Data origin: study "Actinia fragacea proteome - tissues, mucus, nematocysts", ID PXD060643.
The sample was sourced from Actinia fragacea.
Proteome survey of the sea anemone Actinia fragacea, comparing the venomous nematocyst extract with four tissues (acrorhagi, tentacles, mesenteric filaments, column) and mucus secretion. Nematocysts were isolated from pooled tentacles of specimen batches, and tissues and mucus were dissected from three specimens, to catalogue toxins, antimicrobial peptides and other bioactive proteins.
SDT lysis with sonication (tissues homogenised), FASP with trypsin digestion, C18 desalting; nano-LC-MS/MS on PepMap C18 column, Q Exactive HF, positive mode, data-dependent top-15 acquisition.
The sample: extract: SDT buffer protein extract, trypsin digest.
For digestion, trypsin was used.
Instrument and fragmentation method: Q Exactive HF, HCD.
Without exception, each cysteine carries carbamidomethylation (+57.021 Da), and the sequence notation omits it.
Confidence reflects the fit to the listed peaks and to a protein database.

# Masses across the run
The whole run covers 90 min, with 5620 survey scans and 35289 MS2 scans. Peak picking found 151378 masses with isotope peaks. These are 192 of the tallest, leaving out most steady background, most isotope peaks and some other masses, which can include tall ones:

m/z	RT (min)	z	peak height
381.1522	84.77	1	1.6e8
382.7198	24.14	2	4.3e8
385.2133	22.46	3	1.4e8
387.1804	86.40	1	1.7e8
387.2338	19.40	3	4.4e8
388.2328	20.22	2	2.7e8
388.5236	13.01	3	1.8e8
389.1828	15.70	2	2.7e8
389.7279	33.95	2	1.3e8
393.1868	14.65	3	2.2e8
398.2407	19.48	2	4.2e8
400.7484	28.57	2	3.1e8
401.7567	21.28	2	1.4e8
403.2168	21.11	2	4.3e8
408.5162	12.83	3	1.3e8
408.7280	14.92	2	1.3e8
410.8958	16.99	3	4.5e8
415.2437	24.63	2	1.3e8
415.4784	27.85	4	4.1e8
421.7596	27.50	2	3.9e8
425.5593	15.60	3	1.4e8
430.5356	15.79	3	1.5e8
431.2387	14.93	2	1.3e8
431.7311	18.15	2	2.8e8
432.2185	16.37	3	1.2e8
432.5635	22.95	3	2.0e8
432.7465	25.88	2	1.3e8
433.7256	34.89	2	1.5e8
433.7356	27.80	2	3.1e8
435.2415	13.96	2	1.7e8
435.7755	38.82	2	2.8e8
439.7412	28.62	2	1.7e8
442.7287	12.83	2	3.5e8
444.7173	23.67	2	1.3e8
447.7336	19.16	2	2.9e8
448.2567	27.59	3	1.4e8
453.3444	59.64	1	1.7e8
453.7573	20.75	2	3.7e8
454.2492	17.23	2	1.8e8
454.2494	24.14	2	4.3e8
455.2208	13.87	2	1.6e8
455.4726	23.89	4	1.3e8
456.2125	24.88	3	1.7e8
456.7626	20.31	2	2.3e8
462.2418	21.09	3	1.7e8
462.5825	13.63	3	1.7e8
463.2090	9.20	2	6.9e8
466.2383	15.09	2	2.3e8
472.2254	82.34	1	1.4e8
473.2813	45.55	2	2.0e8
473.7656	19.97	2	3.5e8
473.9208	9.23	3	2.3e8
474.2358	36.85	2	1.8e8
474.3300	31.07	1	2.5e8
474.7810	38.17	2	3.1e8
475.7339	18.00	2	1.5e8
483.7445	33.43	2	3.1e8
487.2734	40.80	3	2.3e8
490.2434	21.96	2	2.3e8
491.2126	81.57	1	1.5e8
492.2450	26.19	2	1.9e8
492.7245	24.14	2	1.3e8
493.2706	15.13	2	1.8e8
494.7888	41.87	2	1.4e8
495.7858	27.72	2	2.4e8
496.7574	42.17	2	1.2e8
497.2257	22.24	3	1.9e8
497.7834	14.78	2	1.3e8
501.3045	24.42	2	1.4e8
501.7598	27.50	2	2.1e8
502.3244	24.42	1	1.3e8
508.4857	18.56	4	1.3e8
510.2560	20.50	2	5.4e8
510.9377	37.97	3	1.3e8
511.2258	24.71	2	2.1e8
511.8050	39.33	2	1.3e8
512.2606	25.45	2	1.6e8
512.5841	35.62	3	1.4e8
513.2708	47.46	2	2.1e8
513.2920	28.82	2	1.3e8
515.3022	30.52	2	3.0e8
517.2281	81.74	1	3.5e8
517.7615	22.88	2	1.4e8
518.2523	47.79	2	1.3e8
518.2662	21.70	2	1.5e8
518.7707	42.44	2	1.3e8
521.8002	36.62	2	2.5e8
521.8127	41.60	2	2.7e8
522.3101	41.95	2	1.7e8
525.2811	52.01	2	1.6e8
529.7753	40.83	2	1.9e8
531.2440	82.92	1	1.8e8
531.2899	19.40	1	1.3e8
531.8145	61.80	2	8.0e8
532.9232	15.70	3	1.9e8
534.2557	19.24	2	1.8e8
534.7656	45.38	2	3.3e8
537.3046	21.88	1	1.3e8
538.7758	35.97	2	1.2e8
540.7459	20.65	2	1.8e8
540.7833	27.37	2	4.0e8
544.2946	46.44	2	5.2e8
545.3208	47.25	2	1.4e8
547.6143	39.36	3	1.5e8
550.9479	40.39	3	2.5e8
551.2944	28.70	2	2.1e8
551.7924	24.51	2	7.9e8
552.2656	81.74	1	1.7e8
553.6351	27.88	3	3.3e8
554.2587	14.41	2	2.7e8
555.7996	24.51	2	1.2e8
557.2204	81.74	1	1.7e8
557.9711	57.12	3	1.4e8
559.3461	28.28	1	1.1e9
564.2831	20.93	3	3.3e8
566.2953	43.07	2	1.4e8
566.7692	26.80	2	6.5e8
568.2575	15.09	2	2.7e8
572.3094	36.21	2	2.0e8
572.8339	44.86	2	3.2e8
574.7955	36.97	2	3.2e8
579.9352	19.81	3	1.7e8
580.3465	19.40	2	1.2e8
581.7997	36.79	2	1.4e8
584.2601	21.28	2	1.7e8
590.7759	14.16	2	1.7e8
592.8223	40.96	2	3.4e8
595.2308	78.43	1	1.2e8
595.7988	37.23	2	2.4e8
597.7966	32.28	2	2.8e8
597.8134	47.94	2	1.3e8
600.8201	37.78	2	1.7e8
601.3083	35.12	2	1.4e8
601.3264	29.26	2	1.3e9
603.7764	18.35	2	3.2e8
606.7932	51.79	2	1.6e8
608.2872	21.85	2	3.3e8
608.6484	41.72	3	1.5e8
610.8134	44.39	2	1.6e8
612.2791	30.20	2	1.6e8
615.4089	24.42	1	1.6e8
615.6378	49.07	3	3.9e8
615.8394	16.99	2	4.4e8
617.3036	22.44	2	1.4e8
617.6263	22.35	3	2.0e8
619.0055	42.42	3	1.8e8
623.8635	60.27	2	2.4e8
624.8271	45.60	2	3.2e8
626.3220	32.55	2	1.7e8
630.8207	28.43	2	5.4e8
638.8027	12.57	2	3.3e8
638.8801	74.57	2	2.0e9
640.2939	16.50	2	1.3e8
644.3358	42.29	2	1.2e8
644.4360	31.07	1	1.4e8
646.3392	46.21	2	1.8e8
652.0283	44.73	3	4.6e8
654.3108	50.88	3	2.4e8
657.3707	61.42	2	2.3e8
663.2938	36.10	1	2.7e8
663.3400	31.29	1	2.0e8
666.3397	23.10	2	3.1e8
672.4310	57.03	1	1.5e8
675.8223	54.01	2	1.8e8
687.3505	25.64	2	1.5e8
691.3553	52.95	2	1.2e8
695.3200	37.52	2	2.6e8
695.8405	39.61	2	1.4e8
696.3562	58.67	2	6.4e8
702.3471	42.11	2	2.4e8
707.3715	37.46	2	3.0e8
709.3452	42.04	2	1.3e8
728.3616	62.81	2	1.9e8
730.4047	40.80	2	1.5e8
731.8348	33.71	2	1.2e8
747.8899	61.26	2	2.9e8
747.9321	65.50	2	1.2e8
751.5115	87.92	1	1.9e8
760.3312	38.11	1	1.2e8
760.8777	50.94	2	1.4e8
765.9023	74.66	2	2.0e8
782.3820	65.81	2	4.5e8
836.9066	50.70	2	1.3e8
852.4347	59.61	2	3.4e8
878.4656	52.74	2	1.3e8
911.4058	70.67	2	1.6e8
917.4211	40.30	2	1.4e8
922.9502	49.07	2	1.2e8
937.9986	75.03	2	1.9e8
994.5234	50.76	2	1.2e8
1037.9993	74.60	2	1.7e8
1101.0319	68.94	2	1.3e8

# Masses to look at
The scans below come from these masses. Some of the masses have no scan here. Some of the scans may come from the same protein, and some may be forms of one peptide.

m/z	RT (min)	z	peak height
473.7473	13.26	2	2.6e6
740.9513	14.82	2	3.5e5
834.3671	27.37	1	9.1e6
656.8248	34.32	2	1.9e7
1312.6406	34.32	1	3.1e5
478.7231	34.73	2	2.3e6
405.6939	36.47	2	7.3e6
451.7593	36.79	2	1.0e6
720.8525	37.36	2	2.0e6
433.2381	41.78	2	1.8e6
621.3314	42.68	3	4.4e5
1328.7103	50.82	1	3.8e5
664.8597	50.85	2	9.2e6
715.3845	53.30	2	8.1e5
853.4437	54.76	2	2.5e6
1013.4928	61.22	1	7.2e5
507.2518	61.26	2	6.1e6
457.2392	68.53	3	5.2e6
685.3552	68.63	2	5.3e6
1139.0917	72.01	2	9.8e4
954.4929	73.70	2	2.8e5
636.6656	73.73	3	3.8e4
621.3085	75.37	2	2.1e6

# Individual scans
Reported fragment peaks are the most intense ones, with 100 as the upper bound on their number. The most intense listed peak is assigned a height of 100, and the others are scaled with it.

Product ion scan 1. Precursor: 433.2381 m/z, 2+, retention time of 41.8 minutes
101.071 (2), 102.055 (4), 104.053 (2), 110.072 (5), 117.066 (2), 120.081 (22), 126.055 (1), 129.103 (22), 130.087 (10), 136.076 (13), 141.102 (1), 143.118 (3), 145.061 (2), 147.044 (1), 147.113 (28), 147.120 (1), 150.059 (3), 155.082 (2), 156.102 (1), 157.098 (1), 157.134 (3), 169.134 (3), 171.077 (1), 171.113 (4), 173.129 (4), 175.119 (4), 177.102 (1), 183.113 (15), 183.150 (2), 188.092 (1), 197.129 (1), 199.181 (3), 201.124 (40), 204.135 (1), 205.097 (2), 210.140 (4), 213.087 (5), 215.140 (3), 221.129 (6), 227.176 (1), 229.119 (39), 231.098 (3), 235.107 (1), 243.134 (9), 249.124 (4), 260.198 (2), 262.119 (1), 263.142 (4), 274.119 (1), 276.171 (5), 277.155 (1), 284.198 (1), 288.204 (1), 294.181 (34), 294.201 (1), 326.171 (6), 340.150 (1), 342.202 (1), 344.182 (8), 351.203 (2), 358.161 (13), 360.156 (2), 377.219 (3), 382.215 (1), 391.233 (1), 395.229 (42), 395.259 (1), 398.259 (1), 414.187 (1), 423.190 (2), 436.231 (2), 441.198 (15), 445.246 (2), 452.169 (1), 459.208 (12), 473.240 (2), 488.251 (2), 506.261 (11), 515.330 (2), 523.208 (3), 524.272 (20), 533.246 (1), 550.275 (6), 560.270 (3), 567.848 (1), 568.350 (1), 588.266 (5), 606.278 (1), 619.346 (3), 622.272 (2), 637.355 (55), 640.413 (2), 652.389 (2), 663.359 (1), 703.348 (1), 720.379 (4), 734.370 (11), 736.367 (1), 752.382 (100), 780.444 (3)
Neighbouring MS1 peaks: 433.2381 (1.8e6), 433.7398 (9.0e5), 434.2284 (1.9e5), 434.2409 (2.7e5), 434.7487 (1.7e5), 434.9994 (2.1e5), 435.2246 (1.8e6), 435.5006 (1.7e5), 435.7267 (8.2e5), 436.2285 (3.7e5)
Marked peaks: 147.113 [y1] | 294.181 [y2] | 395.229 [y3] | 524.272 [y4] | 637.355 [y5] | 752.382 [y6] | 229.119 [b2] | 342.202 [b3] | 129.103 [y1-H2O] | 130.087 [y1-NH3] | 276.171 [y2-H2O] | 277.155 [y2-NH3] | 377.219 [y3-H2O] | 506.261 [y4-H2O] | 619.346 [y5-H2O] | 734.370 [y6-H2O] | 201.124 [a2] | 213.087 [internal-ET-H2O] | 215.140 [internal-LE-CO] | 221.129 [internal-TF-CO] | 231.098 [internal-ET] | 243.134 [internal-LE] | 249.124 [internal-TF] | 326.171 [internal-LET-H2O] | 340.150 [internal-DLE-H2O] | 344.182 [internal-LET] | 358.161 [internal-DLE] | 459.208 [internal-DLET] | 102.055 [imm(E)] | 120.081 [imm(F)]
Interpretation: IDLETFK (prob. 0.99)
Source protein: Uncharacterized protein LOC116299945 isoform X1 (LOC116299945, A0A6P8I8Y7, Actinia tenebrosa)
Probably mixed in: FGINGFGR (2+), giving 175.119 [y1] | 205.097 [b2] | 436.231 [y4] | 550.275 [y5] | 663.359 [y6] | 720.379 [y7]

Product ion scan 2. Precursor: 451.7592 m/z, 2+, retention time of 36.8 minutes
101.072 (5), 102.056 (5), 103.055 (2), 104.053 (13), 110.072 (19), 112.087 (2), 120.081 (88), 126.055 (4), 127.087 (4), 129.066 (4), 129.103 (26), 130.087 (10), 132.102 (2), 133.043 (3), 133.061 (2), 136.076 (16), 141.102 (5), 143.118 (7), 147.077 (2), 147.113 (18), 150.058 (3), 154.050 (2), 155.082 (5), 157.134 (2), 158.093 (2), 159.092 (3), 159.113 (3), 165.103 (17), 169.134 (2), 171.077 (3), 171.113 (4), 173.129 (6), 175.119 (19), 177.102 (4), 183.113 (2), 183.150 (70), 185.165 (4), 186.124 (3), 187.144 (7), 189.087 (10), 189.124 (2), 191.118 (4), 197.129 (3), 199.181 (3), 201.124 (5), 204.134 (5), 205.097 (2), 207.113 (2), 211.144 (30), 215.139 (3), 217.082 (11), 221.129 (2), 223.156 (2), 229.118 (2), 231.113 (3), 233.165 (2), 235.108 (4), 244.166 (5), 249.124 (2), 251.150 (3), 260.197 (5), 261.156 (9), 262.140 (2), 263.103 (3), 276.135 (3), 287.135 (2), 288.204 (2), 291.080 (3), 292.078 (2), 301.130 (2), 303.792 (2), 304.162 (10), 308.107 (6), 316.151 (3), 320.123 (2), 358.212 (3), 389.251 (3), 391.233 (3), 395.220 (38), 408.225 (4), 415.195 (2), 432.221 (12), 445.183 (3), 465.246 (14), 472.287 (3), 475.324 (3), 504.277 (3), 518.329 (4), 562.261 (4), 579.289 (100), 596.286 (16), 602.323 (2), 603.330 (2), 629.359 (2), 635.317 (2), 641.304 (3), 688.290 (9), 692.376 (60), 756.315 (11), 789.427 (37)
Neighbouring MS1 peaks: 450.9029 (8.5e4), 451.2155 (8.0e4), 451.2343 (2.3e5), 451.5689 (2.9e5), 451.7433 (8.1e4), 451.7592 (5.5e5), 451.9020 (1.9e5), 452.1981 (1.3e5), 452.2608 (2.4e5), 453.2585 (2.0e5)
Marked peaks: 175.119 [y1] | 304.162 [y2] | 432.221 [y3] | 579.289 [y4] | 692.376 [y5] | 789.427 [y6] | 395.220 [y6 2+] | 211.144 [b2] | 158.093 [y1-NH3] | 287.135 [y2-NH3] | 415.195 [y3-NH3] | 562.261 [y4-NH3] | 183.150 [a2] | 276.135 [internal-FQ] | 358.212 [internal-PIF] | 101.072 [imm(Q)] | 102.056 [imm(E)] | 112.087 [imm(R-NH3)] | 120.081 [imm(F)]
Interpretation: LPIFQER (prob. 0.99)
Source protein: alpha-L-fucosidase (LOC116295976, A0A6P8I4V7, Actinia tenebrosa)

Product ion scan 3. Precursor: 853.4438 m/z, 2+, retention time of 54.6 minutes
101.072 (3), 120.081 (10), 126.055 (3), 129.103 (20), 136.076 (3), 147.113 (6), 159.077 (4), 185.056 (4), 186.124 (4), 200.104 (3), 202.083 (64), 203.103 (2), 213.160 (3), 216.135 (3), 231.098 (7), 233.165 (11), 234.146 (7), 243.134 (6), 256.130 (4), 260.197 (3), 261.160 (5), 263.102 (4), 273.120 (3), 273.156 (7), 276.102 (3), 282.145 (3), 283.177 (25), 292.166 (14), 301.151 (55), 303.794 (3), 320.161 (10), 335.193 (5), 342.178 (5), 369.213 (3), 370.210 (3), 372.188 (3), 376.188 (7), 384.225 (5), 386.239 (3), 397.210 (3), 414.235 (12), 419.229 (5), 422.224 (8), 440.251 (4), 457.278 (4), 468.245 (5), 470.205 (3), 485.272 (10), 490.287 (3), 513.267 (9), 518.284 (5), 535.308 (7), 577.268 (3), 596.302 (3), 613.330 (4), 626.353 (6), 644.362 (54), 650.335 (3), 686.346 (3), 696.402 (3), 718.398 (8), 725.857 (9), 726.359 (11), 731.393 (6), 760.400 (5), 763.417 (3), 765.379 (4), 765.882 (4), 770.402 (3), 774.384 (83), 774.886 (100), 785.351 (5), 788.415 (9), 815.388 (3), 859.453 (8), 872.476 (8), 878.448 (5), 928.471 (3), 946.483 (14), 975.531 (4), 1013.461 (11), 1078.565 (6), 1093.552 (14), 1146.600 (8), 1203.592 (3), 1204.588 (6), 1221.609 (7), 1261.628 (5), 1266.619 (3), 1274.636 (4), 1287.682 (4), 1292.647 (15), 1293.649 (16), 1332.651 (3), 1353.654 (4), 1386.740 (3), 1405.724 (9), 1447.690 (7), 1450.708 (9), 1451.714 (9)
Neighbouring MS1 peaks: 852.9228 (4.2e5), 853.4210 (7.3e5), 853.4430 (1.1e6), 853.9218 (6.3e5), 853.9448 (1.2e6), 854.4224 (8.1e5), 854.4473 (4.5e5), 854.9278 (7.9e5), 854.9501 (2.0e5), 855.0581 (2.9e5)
Marked peaks: 490.287 [y4] | 644.362 [y6] | 731.393 [y7] | 788.415 [y8] | 859.453 [y9] | 946.483 [y10] | 1093.552 [y11] | 1221.609 [y12] | 1292.647 [y13] | 1405.724 [y14] | 202.083 [b2] | 301.151 [b3] | 414.235 [b4] | 485.272 [b5] | 613.330 [b6] | 760.400 [b7] | 243.134 [y2-H2O] | 626.353 [y6-H2O] | 770.402 [y8-H2O] | 928.471 [y10-H2O] | 1203.592 [y12-H2O] | 1204.588 [y12-NH3] | 1274.636 [y13-H2O] | 185.056 [b2-NH3] | 397.210 [b4-NH3] | 468.245 [b5-NH3] | 596.302 [b6-NH3] | 273.156 [a3] | 386.239 [a4] | 457.278 [a5] | 283.177 [internal-PGK] | 370.210 [internal-SPGK] | 384.225 [internal-PGKT] | 513.267 [internal-PGKTE] | 101.072 [imm(Q)] | 120.081 [imm(F)] | 1293.649 [y13 isotope]
Interpretation: SNVLAQFSAGSPGKTEL (prob. 0.99)
Source protein: protein disulfide-isomerase (LOC116305384, A0A6P8IV09, Actinia tenebrosa)

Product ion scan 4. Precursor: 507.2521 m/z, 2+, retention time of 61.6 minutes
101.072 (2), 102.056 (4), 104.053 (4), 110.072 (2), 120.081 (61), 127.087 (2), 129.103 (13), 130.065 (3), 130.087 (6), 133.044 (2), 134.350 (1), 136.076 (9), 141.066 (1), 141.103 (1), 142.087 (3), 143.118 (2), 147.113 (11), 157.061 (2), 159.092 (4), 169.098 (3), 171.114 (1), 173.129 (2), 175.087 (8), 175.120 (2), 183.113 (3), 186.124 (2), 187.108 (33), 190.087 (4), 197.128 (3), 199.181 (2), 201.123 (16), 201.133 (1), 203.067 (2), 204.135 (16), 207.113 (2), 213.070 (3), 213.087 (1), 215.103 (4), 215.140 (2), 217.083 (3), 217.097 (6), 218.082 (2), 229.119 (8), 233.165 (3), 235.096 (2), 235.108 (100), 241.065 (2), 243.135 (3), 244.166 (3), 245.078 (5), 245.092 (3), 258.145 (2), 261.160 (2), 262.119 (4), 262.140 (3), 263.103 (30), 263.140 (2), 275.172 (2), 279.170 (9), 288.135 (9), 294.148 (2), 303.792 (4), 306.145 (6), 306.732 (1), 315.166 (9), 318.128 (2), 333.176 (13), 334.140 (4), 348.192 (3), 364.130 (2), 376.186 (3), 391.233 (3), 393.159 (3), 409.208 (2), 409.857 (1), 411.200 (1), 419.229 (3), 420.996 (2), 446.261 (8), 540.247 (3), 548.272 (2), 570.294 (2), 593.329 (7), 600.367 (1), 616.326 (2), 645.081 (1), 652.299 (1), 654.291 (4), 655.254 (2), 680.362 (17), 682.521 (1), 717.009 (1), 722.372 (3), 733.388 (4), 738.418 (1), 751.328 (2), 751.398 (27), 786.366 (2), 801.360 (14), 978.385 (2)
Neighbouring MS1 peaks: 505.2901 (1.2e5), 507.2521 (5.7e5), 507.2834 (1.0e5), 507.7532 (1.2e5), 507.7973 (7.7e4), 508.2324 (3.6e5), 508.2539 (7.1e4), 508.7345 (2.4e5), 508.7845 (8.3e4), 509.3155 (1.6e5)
Marked peaks: 147.113 [y1] | 204.135 [y2] | 333.176 [y3] | 446.261 [y4] | 593.329 [y5] | 680.362 [y6] | 751.398 [y7] | 263.103 [b2] | 334.140 [b3] | 129.103 [y1-H2O] | 130.087 [y1-NH3] | 186.124 [y2-H2O] | 187.108 [y2-NH3] | 315.166 [y3-H2O] | 733.388 [y7-H2O] | 245.092 [b2-H2O] | 235.108 [a2] | 306.145 [a3] | 215.140 [internal-IE-CO] | 233.165 [internal-FI-CO] | 243.135 [internal-IE] | 261.160 [internal-FI] | 348.192 [internal-SFI] | 419.229 [internal-ASFI] | 102.056 [imm(E)] | 120.081 [imm(F)]
Interpretation: DFASFIEGK (prob. 0.99)
Source protein: protein disulfide-isomerase (LOC116305384, A0A6P8IV09, Actinia tenebrosa)
Probably mixed in: DVFNMFDK (2+), giving 215.103 [b2] | 262.140 [y2] | 409.208 [y3] | 540.247 [y4] | 654.291 [y5] | 801.360 [y6]

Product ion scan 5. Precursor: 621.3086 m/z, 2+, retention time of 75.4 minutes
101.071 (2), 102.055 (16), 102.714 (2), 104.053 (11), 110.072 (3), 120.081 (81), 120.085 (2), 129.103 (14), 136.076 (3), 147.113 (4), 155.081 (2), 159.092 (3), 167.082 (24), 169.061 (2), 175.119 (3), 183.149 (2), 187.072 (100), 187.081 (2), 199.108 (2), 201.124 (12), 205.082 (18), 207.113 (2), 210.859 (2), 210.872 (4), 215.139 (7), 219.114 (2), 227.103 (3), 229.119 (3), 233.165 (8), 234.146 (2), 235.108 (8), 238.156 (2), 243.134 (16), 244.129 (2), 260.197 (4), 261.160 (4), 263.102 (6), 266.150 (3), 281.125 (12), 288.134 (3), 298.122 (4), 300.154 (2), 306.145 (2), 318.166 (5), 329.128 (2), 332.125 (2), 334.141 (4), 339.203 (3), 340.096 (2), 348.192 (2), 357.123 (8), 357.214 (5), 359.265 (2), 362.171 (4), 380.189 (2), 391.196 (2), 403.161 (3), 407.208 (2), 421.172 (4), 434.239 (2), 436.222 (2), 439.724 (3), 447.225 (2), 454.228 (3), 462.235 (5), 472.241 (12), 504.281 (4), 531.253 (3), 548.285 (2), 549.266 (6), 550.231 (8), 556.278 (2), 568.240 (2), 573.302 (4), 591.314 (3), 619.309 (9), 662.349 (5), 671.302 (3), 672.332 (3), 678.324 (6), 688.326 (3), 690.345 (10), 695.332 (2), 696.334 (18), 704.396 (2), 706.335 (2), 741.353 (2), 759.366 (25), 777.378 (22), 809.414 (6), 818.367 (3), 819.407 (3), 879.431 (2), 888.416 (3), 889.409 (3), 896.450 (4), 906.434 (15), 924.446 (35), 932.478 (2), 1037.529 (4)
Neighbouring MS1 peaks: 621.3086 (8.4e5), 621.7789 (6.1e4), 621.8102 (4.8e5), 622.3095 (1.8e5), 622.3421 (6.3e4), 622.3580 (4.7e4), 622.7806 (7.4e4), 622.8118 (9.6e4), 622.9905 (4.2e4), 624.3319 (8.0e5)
Marked peaks: 205.082 [y2] | 318.166 [y3] | 229.119 [b2] | 357.214 [b3] | 472.241 [b4] | 619.309 [b5] | 690.345 [b6] | 777.378 [b7] | 924.446 [b8] | 1037.529 [b9] | 187.072 [y2-H2O] | 300.154 [y3-H2O] | 447.225 [y4-H2O] | 339.203 [b3-H2O] | 454.228 [b4-H2O] | 672.332 [b6-H2O] | 759.366 [b7-H2O] | 380.189 [b7-H2O 2+] | 906.434 [b8-H2O] | 201.124 [a2] | 591.314 [a5] | 662.349 [a6] | 896.450 [a8] | 207.113 [internal-SF-CO] | 215.139 [internal-IE-CO] | 219.114 [internal-FA] | 233.165 [internal-FI-CO] | 235.108 [internal-SF] | 243.134 [internal-IE] | 244.129 [internal-KD] | 261.160 [internal-FI] | 263.102 [internal-DF] | 288.134 [internal-FAS-H2O] | 306.145 [internal-FAS] | 334.141 [internal-DFA] | 348.192 [internal-SFI] | 391.196 [internal-KDF] | 421.172 [internal-DFAS] | 462.235 [internal-KDFA] | 504.281 [internal-LKDF] | 102.055 [imm(E)] | 120.081 [imm(F)]
Interpretation: DLKDFASFIEG (prob. 0.99)
Source protein: protein disulfide-isomerase (LOC116305384, A0A6P8IV09, Actinia tenebrosa)

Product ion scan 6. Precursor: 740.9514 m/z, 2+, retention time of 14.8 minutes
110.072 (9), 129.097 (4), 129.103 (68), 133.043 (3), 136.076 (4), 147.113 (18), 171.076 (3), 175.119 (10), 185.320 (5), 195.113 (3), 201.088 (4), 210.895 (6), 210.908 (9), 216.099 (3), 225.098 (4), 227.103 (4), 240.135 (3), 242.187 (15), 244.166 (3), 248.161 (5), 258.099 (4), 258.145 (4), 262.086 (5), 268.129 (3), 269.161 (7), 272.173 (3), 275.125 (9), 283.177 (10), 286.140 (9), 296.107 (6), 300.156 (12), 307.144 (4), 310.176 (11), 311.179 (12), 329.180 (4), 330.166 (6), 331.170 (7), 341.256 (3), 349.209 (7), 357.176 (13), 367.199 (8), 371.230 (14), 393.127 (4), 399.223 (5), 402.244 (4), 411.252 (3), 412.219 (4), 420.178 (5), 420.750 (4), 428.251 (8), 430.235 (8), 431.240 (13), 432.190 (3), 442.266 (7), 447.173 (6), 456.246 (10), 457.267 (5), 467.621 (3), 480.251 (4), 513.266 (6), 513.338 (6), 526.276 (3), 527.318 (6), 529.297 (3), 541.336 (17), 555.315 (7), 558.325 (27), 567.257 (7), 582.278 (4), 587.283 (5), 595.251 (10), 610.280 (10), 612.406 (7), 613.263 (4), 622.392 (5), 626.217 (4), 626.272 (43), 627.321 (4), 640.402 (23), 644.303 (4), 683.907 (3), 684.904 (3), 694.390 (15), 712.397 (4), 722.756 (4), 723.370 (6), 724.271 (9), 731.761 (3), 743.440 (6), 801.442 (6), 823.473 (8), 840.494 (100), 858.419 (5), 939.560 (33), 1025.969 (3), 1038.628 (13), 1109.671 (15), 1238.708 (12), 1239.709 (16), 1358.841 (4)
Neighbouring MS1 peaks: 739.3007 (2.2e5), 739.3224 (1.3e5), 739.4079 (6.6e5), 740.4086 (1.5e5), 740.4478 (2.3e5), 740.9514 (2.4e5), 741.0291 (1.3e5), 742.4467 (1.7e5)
Marked peaks: none made
Interpretation: unassigned

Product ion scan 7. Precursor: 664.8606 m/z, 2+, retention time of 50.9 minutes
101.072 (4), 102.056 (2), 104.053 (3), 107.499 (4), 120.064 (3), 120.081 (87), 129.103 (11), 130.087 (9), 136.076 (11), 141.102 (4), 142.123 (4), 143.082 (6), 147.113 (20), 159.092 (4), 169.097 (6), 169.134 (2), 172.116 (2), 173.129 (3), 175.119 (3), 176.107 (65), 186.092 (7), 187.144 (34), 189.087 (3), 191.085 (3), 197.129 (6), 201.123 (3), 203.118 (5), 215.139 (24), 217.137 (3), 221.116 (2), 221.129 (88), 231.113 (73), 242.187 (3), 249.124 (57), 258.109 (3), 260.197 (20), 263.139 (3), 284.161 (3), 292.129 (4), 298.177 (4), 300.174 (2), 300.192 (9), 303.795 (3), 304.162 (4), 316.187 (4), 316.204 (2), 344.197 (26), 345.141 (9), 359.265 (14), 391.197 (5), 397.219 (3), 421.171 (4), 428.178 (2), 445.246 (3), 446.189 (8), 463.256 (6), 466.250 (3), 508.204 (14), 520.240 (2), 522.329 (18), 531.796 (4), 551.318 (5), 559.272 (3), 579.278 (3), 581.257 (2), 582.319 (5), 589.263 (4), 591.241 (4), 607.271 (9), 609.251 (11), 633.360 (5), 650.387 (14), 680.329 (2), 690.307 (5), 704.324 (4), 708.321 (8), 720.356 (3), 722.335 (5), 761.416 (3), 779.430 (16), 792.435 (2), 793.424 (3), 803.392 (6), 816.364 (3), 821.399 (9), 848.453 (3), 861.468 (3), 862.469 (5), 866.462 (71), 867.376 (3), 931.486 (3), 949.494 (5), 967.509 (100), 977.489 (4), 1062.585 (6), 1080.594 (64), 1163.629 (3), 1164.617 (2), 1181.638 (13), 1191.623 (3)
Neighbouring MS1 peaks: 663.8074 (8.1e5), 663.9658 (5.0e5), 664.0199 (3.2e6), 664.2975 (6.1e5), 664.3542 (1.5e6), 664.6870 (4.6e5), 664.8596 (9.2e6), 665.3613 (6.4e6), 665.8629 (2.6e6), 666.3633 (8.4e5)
Marked peaks: 147.113 [y1] | 260.197 [y2] | 359.265 [y3] | 522.329 [y4] | 650.387 [y5] | 779.430 [y6] | 866.462 [y7] | 967.509 [y8] | 1080.594 [y9] | 1181.638 [y10] | 249.124 [b2] | 463.256 [b4] | 129.103 [y1-H2O] | 130.087 [y1-NH3] | 242.187 [y2-H2O] | 633.360 [y5-NH3] | 761.416 [y6-H2O] | 848.453 [y7-H2O] | 949.494 [y8-H2O] | 1062.585 [y9-H2O] | 531.796 [y9-H2O 2+] | 1163.629 [y10-H2O] | 582.319 [y10-H2O 2+] | 231.113 [b2-H2O] | 344.197 [b3-H2O] | 445.246 [b4-H2O] | 221.129 [a2] | 187.144 [internal-TL-CO] | 189.087 [internal-TS] | 197.129 [internal-TL-H2O] | 215.139 [internal-TL] | 258.109 [internal-EQ] | 263.139 [internal-YV] | 292.129 [internal-QY] | 298.177 [internal-TLT-H2O] | 316.187 [internal-TLT] | 345.141 [internal-SEQ] | 391.197 [internal-QYV] | 421.171 [internal-EQY] | 446.189 [internal-TSEQ] | 508.204 [internal-SEQY] | 520.240 [internal-EQYV] | 101.072 [imm(Q)] | 102.056 [imm(E)] | 120.081 [imm(F)] | 136.076 [imm(Y)]
Interpretation: FTLTSEQYVLK (prob. 0.99)
Source protein: Lysosomal aspartic protease-like (LOC116286470, A0A6P8H8V3, Actinia tenebrosa)

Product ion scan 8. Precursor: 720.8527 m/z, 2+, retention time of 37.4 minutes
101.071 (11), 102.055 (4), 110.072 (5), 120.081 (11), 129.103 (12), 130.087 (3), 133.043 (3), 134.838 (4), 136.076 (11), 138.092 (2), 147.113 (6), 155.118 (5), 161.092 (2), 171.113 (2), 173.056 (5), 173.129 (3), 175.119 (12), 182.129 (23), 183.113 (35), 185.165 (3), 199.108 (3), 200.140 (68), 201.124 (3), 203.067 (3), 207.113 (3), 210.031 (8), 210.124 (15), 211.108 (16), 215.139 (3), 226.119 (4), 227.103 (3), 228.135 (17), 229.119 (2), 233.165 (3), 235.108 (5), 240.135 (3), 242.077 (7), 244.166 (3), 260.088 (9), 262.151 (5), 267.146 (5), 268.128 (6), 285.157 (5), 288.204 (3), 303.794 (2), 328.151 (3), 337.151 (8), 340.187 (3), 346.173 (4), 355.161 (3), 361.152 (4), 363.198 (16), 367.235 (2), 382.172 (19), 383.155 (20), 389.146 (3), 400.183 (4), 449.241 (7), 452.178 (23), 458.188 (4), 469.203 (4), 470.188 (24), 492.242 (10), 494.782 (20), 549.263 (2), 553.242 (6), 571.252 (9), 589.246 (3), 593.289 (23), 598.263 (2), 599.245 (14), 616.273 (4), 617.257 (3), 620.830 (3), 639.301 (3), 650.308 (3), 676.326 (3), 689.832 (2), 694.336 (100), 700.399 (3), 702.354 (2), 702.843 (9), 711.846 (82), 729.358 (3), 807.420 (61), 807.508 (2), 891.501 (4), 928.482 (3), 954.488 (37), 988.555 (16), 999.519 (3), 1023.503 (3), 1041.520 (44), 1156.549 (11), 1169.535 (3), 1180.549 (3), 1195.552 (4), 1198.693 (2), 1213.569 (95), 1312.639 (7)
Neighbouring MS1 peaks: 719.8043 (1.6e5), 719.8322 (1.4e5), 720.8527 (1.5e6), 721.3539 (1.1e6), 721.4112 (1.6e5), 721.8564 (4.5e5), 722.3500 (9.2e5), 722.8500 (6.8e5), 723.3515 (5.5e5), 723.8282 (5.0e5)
Marked peaks: 175.119 [y1] | 262.151 [y2] | 363.198 [y3] | 492.242 [y4] | 593.289 [y5] | 694.336 [y6] | 807.420 [y7] | 954.488 [y8] | 1041.520 [y9] | 1156.549 [y10] | 1213.569 [y11] | 1312.639 [y12] | 228.135 [b2] | 285.157 [b3] | 400.183 [b4] | 346.173 [y3-NH3] | 676.326 [y6-H2O] | 1023.503 [y9-H2O] | 1195.552 [y11-H2O] | 210.124 [b2-H2O] | 211.108 [b2-NH3] | 267.146 [b3-H2O] | 268.128 [b3-NH3] | 382.172 [b4-H2O] | 383.155 [b4-NH3] | 469.203 [b5-H2O] | 470.188 [b5-NH3] | 616.273 [b6-H2O] | 617.257 [b6-NH3] | 729.358 [b7-H2O] | 101.071 [a1] | 200.140 [a2] | 711.846 [parent-H2O 2+] | 173.056 [internal-GD] | 203.067 [internal-DS] | 207.113 [internal-SF-CO] | 215.139 [internal-IT] | 235.108 [internal-SF] | 242.077 [internal-GDS-H2O] | 260.088 [internal-GDS] | 449.241 [internal-SFIT] | 102.055 [imm(E)] | 120.081 [imm(F)]
Interpretation: QVGDSFITTETSR (prob. 0.99)
Source protein: protein disulfide-isomerase (LOC116305384, A0A6P8IV09, Actinia tenebrosa)

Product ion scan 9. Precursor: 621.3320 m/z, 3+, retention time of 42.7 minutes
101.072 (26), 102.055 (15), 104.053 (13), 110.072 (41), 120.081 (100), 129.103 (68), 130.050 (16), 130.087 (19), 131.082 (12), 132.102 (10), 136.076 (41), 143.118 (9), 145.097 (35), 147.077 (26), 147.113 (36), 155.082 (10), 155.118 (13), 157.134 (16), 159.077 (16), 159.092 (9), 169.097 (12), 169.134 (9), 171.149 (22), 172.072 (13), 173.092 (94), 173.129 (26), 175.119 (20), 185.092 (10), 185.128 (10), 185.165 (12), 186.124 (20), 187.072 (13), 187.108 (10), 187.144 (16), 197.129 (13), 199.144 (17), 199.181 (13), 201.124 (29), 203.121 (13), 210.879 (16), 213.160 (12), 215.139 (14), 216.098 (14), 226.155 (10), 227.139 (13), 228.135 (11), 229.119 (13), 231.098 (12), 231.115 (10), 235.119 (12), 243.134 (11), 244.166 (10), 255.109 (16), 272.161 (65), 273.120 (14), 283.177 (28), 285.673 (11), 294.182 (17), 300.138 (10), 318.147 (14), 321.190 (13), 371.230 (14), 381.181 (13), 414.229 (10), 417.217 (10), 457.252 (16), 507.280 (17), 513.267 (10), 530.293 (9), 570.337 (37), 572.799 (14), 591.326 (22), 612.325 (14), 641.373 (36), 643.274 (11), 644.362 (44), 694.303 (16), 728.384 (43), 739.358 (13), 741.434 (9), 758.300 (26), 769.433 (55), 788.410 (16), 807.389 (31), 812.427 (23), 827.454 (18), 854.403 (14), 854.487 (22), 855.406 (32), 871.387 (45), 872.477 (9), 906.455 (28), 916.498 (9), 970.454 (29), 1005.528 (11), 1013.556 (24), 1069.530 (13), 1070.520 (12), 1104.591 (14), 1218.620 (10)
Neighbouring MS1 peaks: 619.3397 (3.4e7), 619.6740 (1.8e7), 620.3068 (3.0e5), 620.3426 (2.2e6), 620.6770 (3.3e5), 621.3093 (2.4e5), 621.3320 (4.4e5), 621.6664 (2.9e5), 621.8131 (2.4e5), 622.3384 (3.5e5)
Compared with scan 3, the neutral mass is about 156.10 Da heavier. Recurring here: that scan's y6 and y8. Shifted by that mass: scan 3's b3 to 457.252 (b4 here), b4 to 570.337 (b5 here), b5 to 641.373 (b6 here), b6 to 769.433 (b7 here), b7 to 916.498 (b8 here).
Marked peaks: 132.102 [y1] | 644.362 [y6] | 788.410 [y8] | 457.252 [b4] | 570.337 [b5] | 285.673 [b5 2+] | 641.373 [b6] | 321.190 [b6 2+] | 769.433 [b7] | 916.498 [b8] | 1218.620 [b12] | 243.134 [y2-H2O] | 741.434 [a7] | 101.072 [imm(Q)] | 102.055 [imm(E)] | 120.081 [imm(F)]
Interpretation: RSNVLAQFSAGSPGKTEL (prob. 0.90)
Source protein: protein disulfide-isomerase (LOC116305384, A0A6P8IV09, Actinia tenebrosa)

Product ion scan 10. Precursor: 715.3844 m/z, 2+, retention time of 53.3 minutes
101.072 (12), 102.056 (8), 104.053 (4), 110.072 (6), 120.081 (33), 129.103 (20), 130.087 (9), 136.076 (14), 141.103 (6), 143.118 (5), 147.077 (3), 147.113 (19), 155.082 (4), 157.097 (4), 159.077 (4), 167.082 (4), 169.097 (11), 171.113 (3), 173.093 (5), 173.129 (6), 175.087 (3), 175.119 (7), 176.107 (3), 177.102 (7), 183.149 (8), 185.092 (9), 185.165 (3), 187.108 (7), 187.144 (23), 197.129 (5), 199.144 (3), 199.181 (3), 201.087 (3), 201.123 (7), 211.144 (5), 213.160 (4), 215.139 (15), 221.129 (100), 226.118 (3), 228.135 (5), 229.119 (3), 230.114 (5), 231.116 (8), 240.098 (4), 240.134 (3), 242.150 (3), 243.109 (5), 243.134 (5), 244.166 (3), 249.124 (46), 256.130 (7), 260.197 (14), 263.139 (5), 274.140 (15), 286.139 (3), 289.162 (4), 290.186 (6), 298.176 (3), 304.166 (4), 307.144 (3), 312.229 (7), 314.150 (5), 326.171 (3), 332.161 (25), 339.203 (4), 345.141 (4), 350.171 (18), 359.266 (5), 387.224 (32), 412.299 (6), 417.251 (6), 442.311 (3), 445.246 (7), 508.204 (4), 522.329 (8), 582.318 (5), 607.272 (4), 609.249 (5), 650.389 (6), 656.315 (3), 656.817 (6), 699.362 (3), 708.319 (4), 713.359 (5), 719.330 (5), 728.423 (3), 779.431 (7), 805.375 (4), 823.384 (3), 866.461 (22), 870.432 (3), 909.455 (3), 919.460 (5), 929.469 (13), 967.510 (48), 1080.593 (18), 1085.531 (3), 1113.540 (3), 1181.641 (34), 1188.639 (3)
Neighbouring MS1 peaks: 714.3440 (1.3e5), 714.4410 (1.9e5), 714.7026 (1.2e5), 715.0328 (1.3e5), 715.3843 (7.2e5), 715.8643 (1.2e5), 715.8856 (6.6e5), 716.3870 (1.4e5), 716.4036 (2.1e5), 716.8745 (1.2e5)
Against scan 7, the neutral mass is about 101.05 Da heavier. Shared peaks include scan 7's y3, y4, y5, y6, y7, y8, y9 and y10. Moved by the same mass: that scan's b2 to 350.171 (b3 here).
Marked peaks: 147.113 [y1] | 260.197 [y2] | 359.266 [y3] | 522.329 [y4] | 650.389 [y5] | 779.431 [y6] | 866.461 [y7] | 967.510 [y8] | 1080.593 [y9] | 1181.641 [y10] | 249.124 [b2] | 350.171 [b3] | 129.103 [y1-H2O] | 130.087 [y1-NH3] | 582.318 [y10-H2O 2+] | 231.116 [b2-H2O] | 332.161 [b3-H2O] | 445.246 [b4-H2O] | 221.129 [a2] | 185.165 [internal-VL-CO] | 187.144 [internal-TL-CO] | 197.129 [internal-TL-H2O] | 213.160 [internal-VL] | 215.139 [internal-TL] | 263.139 [internal-YV] | 345.141 [internal-SEQ] | 508.204 [internal-SEQY] | 101.072 [imm(Q)] | 102.056 [imm(E)] | 120.081 [imm(F)] | 136.076 [imm(Y)]
Interpretation: TFTLTSEQYVLK (prob. 0.99)
Source protein: Lysosomal aspartic protease-like (LOC116286470, A0A6P8H8V3, Actinia tenebrosa)

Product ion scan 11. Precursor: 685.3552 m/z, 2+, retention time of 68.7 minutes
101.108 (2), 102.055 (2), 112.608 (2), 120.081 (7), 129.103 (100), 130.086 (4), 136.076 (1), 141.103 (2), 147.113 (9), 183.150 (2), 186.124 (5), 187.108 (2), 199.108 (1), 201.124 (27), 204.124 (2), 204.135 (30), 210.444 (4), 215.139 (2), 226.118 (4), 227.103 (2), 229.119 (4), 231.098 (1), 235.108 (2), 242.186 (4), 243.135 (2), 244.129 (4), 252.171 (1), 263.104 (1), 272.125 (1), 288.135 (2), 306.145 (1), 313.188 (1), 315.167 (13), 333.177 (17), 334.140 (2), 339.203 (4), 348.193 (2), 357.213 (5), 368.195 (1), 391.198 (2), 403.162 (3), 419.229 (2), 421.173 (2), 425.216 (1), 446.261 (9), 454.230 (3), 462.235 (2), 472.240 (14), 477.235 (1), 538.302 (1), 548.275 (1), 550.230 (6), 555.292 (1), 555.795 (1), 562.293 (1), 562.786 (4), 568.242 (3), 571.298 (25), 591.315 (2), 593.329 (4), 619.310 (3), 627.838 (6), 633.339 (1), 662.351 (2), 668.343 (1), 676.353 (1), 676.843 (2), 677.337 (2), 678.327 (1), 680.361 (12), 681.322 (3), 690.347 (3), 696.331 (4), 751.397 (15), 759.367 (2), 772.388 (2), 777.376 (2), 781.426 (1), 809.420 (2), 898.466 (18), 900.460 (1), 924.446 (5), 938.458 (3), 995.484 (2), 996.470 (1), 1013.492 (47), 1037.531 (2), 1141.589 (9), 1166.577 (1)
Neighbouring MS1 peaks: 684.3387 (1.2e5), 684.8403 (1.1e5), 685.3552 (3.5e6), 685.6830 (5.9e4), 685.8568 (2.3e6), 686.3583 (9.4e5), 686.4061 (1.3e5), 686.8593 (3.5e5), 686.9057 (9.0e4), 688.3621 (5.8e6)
Against scan 5, this peptide measures about 128.09 Da heavier. The peaks in common include scan 5's b2, b3, b4, b5, b6, b7, b8 and b9. Shifted by that mass: that scan's y2 to 333.177 (y3 here), y3 to 446.261 (y4 here).
Marked peaks: 147.113 [y1] | 204.135 [y2] | 333.177 [y3] | 446.261 [y4] | 593.329 [y5] | 680.361 [y6] | 751.397 [y7] | 898.466 [y8] | 1013.492 [y9] | 1141.589 [y10] | 571.298 [y10 2+] | 627.838 [y11 2+] | 229.119 [b2] | 357.213 [b3] | 472.240 [b4] | 619.310 [b5] | 690.347 [b6] | 777.376 [b7] | 924.446 [b8] | 1037.531 [b9] | 1166.577 [b10] | 129.103 [y1-H2O] | 130.086 [y1-NH3] | 186.124 [y2-H2O] | 187.108 [y2-NH3] | 315.167 [y3-H2O] | 662.351 [y6-H2O] | 995.484 [y9-H2O] | 996.470 [y9-NH3] | 562.293 [y10-H2O 2+] | 562.786 [y10-NH3 2+] | 339.203 [b3-H2O] | 454.230 [b4-H2O] | 759.367 [b7-H2O] | 201.124 [a2] | 591.315 [a5] | 676.353 [parent-H2O 2+] | 676.843 [parent-NH3 2+] | 215.139 [internal-IE-CO] | 235.108 [internal-SF] | 242.186 [internal-LK] | 243.135 [internal-IE] | 244.129 [internal-KD] | 263.104 [internal-DF] | 288.135 [internal-FAS-H2O] | 306.145 [internal-FAS] | 334.140 [internal-DFA] | 348.193 [internal-SFI] | 391.198 [internal-KDF] | 419.229 [internal-ASFI] | 421.173 [internal-DFAS] | 462.235 [internal-KDFA] | 477.235 [internal-SFIE] | 101.108 [imm(K)] | 102.055 [imm(E)] | 120.081 [imm(F)]
Interpretation: DLKDFASFIEGK (prob. 0.99)
Source protein: protein disulfide-isomerase (LOC116305384, A0A6P8IV09, Actinia tenebrosa)

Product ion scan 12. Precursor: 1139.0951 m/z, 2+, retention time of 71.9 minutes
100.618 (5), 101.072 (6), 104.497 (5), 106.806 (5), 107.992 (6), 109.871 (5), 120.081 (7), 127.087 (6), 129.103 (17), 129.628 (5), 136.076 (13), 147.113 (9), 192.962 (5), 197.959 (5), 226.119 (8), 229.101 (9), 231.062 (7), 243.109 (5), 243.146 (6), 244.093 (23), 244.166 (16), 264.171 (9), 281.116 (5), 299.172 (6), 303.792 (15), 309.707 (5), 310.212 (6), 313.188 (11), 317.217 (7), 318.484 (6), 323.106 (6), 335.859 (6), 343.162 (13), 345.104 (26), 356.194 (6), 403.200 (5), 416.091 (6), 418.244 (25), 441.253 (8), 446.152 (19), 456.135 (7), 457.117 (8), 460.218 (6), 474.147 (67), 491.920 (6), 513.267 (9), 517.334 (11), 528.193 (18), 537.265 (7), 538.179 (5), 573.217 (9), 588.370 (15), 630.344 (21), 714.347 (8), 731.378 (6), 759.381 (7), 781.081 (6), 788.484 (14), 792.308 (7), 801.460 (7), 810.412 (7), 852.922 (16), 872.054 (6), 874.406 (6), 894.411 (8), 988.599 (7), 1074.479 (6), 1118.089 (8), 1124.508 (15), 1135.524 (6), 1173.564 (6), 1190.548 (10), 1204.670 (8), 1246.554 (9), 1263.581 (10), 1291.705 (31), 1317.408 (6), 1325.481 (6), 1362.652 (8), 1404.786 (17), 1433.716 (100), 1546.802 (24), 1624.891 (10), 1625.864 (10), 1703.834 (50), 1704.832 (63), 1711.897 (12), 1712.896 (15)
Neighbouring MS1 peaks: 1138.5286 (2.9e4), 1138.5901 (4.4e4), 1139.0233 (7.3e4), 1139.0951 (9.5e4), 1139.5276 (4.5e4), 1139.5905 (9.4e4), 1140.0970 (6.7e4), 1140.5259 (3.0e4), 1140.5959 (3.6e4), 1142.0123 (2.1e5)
Marked peaks: 147.113 [y1] | 317.217 [y3] | 517.334 [y5] | 588.370 [y6] | 788.484 [y8] | 988.599 [y10] | 1204.670 [y12] | 1291.705 [y13] | 1404.786 [y14] | 1624.891 [y16] | 1711.897 [y17] | 129.103 [y1-H2O] | 136.076 [imm(Y)] | 1712.896 [y17 isotope]
Interpretation: YGSGSLSGYLSTDTVTVASLAVK picked at isotope +1 (prob. 0.90)
Source protein: Lysosomal aspartic protease-like (LOC116286470, A0A6P8H8V3, Actinia tenebrosa)

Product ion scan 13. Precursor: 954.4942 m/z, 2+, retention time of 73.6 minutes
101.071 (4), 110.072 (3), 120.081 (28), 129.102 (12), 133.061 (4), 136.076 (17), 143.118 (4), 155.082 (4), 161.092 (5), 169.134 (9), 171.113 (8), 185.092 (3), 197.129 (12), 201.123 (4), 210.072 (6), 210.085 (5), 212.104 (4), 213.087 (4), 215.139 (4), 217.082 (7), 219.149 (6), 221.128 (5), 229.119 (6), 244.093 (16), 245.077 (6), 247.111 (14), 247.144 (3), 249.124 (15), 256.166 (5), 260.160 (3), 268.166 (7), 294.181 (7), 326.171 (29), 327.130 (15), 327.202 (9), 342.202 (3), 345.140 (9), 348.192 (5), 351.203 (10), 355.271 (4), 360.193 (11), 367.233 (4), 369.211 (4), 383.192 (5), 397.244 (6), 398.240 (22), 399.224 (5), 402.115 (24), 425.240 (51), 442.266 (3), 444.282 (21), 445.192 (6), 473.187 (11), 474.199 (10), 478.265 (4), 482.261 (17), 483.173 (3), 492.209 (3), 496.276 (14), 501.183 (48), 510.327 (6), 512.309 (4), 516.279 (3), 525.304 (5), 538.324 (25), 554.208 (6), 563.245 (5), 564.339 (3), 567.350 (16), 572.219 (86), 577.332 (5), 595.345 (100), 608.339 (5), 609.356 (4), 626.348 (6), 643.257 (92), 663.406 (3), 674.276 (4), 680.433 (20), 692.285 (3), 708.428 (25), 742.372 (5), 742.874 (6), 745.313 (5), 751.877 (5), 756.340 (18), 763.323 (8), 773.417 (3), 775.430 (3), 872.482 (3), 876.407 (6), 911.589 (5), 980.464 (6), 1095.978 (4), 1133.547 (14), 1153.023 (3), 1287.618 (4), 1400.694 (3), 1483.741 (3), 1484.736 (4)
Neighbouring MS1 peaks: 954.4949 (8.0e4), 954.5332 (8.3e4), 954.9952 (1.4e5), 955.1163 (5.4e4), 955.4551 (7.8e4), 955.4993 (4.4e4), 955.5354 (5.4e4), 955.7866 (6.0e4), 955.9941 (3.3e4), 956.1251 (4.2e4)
Marked peaks: 161.092 [y2] | 260.160 [y3] | 775.430 [y8] | 244.093 [b2] | 345.140 [b3] | 492.209 [b4] | 563.245 [b5] | 692.285 [b6] | 763.323 [b7] | 876.407 [b8] | 1133.547 [b10] | 1287.618 [b12] | 1400.694 [b13] | 773.417 [y15-H2O 2+] | 327.130 [b3-H2O] | 474.199 [b4-H2O] | 674.276 [b6-H2O] | 745.313 [b7-H2O] | 1483.741 [b14-H2O] | 1484.736 [b14-NH3] | 742.372 [b14-H2O 2+] | 742.874 [b14-NH3 2+] | 101.071 [imm(Q)] | 120.081 [imm(F)]
Interpretation: DQTFAEAIKEPGITFVAA (prob. 0.90)
Source protein: Lysosomal aspartic protease-like (LOC116286470, A0A6P8H8V3, Actinia tenebrosa)

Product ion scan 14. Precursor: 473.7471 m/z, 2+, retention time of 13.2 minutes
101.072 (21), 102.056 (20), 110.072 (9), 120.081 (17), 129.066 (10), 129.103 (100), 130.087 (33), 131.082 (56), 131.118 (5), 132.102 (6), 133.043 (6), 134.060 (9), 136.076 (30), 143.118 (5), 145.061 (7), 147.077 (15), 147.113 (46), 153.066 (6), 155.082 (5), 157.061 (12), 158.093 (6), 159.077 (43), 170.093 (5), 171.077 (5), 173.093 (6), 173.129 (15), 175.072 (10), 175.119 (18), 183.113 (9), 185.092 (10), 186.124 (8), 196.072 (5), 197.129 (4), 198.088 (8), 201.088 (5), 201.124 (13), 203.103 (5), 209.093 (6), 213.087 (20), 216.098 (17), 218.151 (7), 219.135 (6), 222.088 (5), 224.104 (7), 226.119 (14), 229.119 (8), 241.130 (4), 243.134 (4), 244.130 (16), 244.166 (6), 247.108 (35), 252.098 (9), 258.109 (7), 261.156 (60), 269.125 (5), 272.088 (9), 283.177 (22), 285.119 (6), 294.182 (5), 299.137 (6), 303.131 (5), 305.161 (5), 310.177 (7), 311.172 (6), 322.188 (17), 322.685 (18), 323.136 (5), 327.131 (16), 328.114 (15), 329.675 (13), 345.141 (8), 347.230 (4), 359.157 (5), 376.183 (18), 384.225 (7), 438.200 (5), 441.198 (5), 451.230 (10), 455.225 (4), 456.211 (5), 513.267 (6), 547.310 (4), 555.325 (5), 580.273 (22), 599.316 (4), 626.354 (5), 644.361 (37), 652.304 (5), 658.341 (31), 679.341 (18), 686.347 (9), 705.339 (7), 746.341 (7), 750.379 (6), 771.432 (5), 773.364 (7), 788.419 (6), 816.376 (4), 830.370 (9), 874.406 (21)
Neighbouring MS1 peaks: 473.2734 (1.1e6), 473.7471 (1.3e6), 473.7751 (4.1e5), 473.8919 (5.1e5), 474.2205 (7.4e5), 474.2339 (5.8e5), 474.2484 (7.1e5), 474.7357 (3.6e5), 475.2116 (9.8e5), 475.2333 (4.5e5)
Relative to scan 9, this peptide measures about 915.49 Da lighter. The peaks in common include scan 9's y1, y6 and y8. Moved by the same mass: scan 9's b12 to 303.131 (b4 here).
Marked peaks: 132.102 [y1] | 547.310 [y5] | 644.361 [y6] | 322.685 [y6 2+] | 788.419 [y8] | 159.077 [b2] | 216.098 [b3] | 303.131 [b4] | 686.347 [b8] | 243.134 [y2-H2O] | 626.354 [y6-H2O] | 198.088 [b3-H2O] | 285.119 [b4-H2O] | 131.082 [a2] | 102.056 [imm(E)]
Interpretation: SAGSPGKTEL (prob. 0.99)
Source protein: protein disulfide-isomerase (LOC116305384, A0A6P8IV09, Actinia tenebrosa)

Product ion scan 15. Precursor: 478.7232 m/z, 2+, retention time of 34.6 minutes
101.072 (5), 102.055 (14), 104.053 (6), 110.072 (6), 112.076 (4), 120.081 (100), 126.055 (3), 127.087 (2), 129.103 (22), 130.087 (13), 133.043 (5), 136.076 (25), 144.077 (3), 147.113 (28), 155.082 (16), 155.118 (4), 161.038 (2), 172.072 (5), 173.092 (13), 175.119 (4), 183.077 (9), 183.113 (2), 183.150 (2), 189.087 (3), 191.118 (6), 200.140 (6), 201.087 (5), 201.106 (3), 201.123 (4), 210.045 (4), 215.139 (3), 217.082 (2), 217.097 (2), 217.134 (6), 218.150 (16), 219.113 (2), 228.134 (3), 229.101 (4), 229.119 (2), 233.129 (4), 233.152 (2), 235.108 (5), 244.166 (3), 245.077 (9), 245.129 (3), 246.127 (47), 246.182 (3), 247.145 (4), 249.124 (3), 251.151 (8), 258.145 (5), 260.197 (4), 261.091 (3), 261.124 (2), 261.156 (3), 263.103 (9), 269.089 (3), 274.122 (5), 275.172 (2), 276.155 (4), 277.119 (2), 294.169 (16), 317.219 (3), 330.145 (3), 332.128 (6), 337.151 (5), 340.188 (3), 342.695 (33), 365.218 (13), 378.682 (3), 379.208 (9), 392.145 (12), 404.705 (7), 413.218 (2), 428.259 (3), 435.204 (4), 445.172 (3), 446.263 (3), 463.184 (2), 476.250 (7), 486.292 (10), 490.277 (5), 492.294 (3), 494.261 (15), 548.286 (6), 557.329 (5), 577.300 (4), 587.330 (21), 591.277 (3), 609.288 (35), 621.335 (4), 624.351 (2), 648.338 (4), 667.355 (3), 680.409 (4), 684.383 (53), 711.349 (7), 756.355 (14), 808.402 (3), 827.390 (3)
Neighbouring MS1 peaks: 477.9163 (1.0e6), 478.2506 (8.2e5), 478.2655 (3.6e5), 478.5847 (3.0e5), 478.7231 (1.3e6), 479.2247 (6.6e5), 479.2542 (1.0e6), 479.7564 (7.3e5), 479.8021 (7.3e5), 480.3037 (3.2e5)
Marked peaks: 147.113 [y1] | 218.150 [y2] | 365.218 [y3] | 494.261 [y4] | 609.288 [y5] | 756.355 [y6] | 378.682 [y6 2+] | 827.390 [y7] | 201.087 [b2] | 463.184 [b4] | 129.103 [y1-H2O] | 130.087 [y1-NH3] | 200.140 [y2-H2O] | 201.123 [y2-NH3] | 476.250 [y4-H2O] | 591.277 [y5-H2O] | 183.077 [b2-H2O] | 330.145 [b3-H2O] | 445.172 [b4-H2O] | 102.055 [a1] | 173.092 [a2] | 392.145 [internal-FDE] | 120.081 [imm(F)]
Interpretation: EAFDEFAK (prob. 0.99)
Source protein: protein disulfide-isomerase (LOC116305384, A0A6P8IV09, Actinia tenebrosa)

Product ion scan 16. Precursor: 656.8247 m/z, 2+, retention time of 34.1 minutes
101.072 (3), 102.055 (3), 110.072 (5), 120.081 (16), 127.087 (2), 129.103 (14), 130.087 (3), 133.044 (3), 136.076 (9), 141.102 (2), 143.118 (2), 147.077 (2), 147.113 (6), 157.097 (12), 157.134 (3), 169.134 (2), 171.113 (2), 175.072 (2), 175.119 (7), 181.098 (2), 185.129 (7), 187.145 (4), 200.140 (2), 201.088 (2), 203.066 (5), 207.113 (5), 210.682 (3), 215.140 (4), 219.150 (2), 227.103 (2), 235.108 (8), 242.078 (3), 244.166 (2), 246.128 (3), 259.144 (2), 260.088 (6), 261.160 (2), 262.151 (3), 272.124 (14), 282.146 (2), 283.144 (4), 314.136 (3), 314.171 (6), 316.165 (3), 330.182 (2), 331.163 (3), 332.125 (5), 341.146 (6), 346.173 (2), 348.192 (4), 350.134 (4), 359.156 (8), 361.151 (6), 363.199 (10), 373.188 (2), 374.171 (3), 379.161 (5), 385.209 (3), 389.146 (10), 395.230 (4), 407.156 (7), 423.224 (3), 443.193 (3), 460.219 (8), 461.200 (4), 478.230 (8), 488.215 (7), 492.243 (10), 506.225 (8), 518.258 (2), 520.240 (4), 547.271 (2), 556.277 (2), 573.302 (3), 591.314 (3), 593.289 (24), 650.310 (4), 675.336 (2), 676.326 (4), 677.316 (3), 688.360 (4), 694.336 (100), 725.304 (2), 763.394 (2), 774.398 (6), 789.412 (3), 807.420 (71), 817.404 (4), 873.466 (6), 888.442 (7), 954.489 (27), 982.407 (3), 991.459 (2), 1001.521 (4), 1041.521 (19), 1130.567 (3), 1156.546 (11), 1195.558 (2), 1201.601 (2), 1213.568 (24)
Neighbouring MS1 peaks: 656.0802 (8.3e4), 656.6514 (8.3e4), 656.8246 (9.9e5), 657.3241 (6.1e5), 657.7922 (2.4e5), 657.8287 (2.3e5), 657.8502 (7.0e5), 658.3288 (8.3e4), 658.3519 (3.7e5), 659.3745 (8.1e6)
Compared with scan 8, the neutral mass is about 128.06 Da lighter. The peaks in common include that scan's y4, y5, y6, y7, y8, y9, y10 and y11. Shifted by that mass: scan 8's b3 to 157.097 (b2 here), b4 to 272.124 (b3 here).
Marked peaks: 175.119 [y1] | 262.151 [y2] | 363.199 [y3] | 492.243 [y4] | 593.289 [y5] | 694.336 [y6] | 807.420 [y7] | 954.489 [y8] | 1041.521 [y9] | 1156.546 [y10] | 1213.568 [y11] | 157.097 [b2] | 272.124 [b3] | 359.156 [b4] | 506.225 [b5] | 346.173 [y3-NH3] | 676.326 [y6-H2O] | 677.316 [y6-NH3] | 789.412 [y7-H2O] | 1195.558 [y11-H2O] | 341.146 [b4-H2O] | 488.215 [b5-H2O] | 129.103 [a2] | 331.163 [a4] | 478.230 [a5] | 175.072 [internal-DS-CO] | 187.145 [internal-IT-CO] | 203.066 [internal-DS] | 207.113 [internal-SF-CO] | 215.140 [internal-IT] | 235.108 [internal-SF] | 242.078 [internal-GDS-H2O] | 260.088 [internal-GDS] | 261.160 [internal-FI] | 330.182 [internal-SFI-H2O] | 332.125 [internal-DSF-H2O] | 348.192 [internal-SFI] | 350.134 [internal-DSF] | 407.156 [internal-GDSF] | 102.055 [imm(E)] | 120.081 [imm(F)]
Interpretation: VGDSFITTETSR (prob. 0.99)
Source protein: protein disulfide-isomerase (LOC116305384, A0A6P8IV09, Actinia tenebrosa)

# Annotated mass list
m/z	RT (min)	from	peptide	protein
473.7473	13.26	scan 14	SAGSPGKTEL	protein disulfide-isomerase (A0A6P8IV09)
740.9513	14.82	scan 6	unknown	-
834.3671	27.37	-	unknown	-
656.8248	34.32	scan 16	VGDSFITTETSR	protein disulfide-isomerase (A0A6P8IV09)
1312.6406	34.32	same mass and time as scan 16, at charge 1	VGDSFITTETSR	protein disulfide-isomerase (A0A6P8IV09)
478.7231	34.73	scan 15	EAFDEFAK	protein disulfide-isomerase (A0A6P8IV09)
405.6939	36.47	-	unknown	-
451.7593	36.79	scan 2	LPIFQER	alpha-L-fucosidase (A0A6P8I4V7)
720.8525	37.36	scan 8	QVGDSFITTETSR	protein disulfide-isomerase (A0A6P8IV09)
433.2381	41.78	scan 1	IDLETFK	Uncharacterized protein LOC116299945 isoform X1 (A0A6P8I8Y7)
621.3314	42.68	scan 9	RSNVLAQFSAGSPGKTEL	protein disulfide-isomerase (A0A6P8IV09)
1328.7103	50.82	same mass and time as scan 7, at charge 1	FTLTSEQYVLK	Lysosomal aspartic protease-like (A0A6P8H8V3)
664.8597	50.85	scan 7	FTLTSEQYVLK	Lysosomal aspartic protease-like (A0A6P8H8V3)
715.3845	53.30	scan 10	TFTLTSEQYVLK	Lysosomal aspartic protease-like (A0A6P8H8V3)
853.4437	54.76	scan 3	SNVLAQFSAGSPGKTEL	protein disulfide-isomerase (A0A6P8IV09)
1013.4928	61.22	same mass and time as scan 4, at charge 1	DFASFIEGK	protein disulfide-isomerase (A0A6P8IV09)
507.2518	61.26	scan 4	DFASFIEGK	protein disulfide-isomerase (A0A6P8IV09)
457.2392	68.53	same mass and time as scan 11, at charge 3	DLKDFASFIEGK	protein disulfide-isomerase (A0A6P8IV09)
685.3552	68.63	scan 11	DLKDFASFIEGK	protein disulfide-isomerase (A0A6P8IV09)
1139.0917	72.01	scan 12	YGSGSLSGYLSTDTVTVASLAVK picked at isotope +1	Lysosomal aspartic protease-like (A0A6P8H8V3)
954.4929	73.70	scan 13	DQTFAEAIKEPGITFVAA	Lysosomal aspartic protease-like (A0A6P8H8V3)
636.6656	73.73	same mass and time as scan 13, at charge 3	DQTFAEAIKEPGITFVAA	Lysosomal aspartic protease-like (A0A6P8H8V3)
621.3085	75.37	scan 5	DLKDFASFIEG	protein disulfide-isomerase (A0A6P8IV09)

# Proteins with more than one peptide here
- Scans 3, 4, 5, 8, 9, 11, 14, 15 and 16: 9 peptides of protein disulfide-isomerase (LOC116305384, A0A6P8IV09, Actinia tenebrosa). These scans cover residues 118-129, 267-274, 315-327 and 347-364 of its 364 residues.
- Scans 7, 10, 12 and 13: 4 peptides of Lysosomal aspartic protease-like (LOC116286470, A0A6P8H8V3, Actinia tenebrosa). These scans cover residues 134-174 and 326-337 of its 390 residues.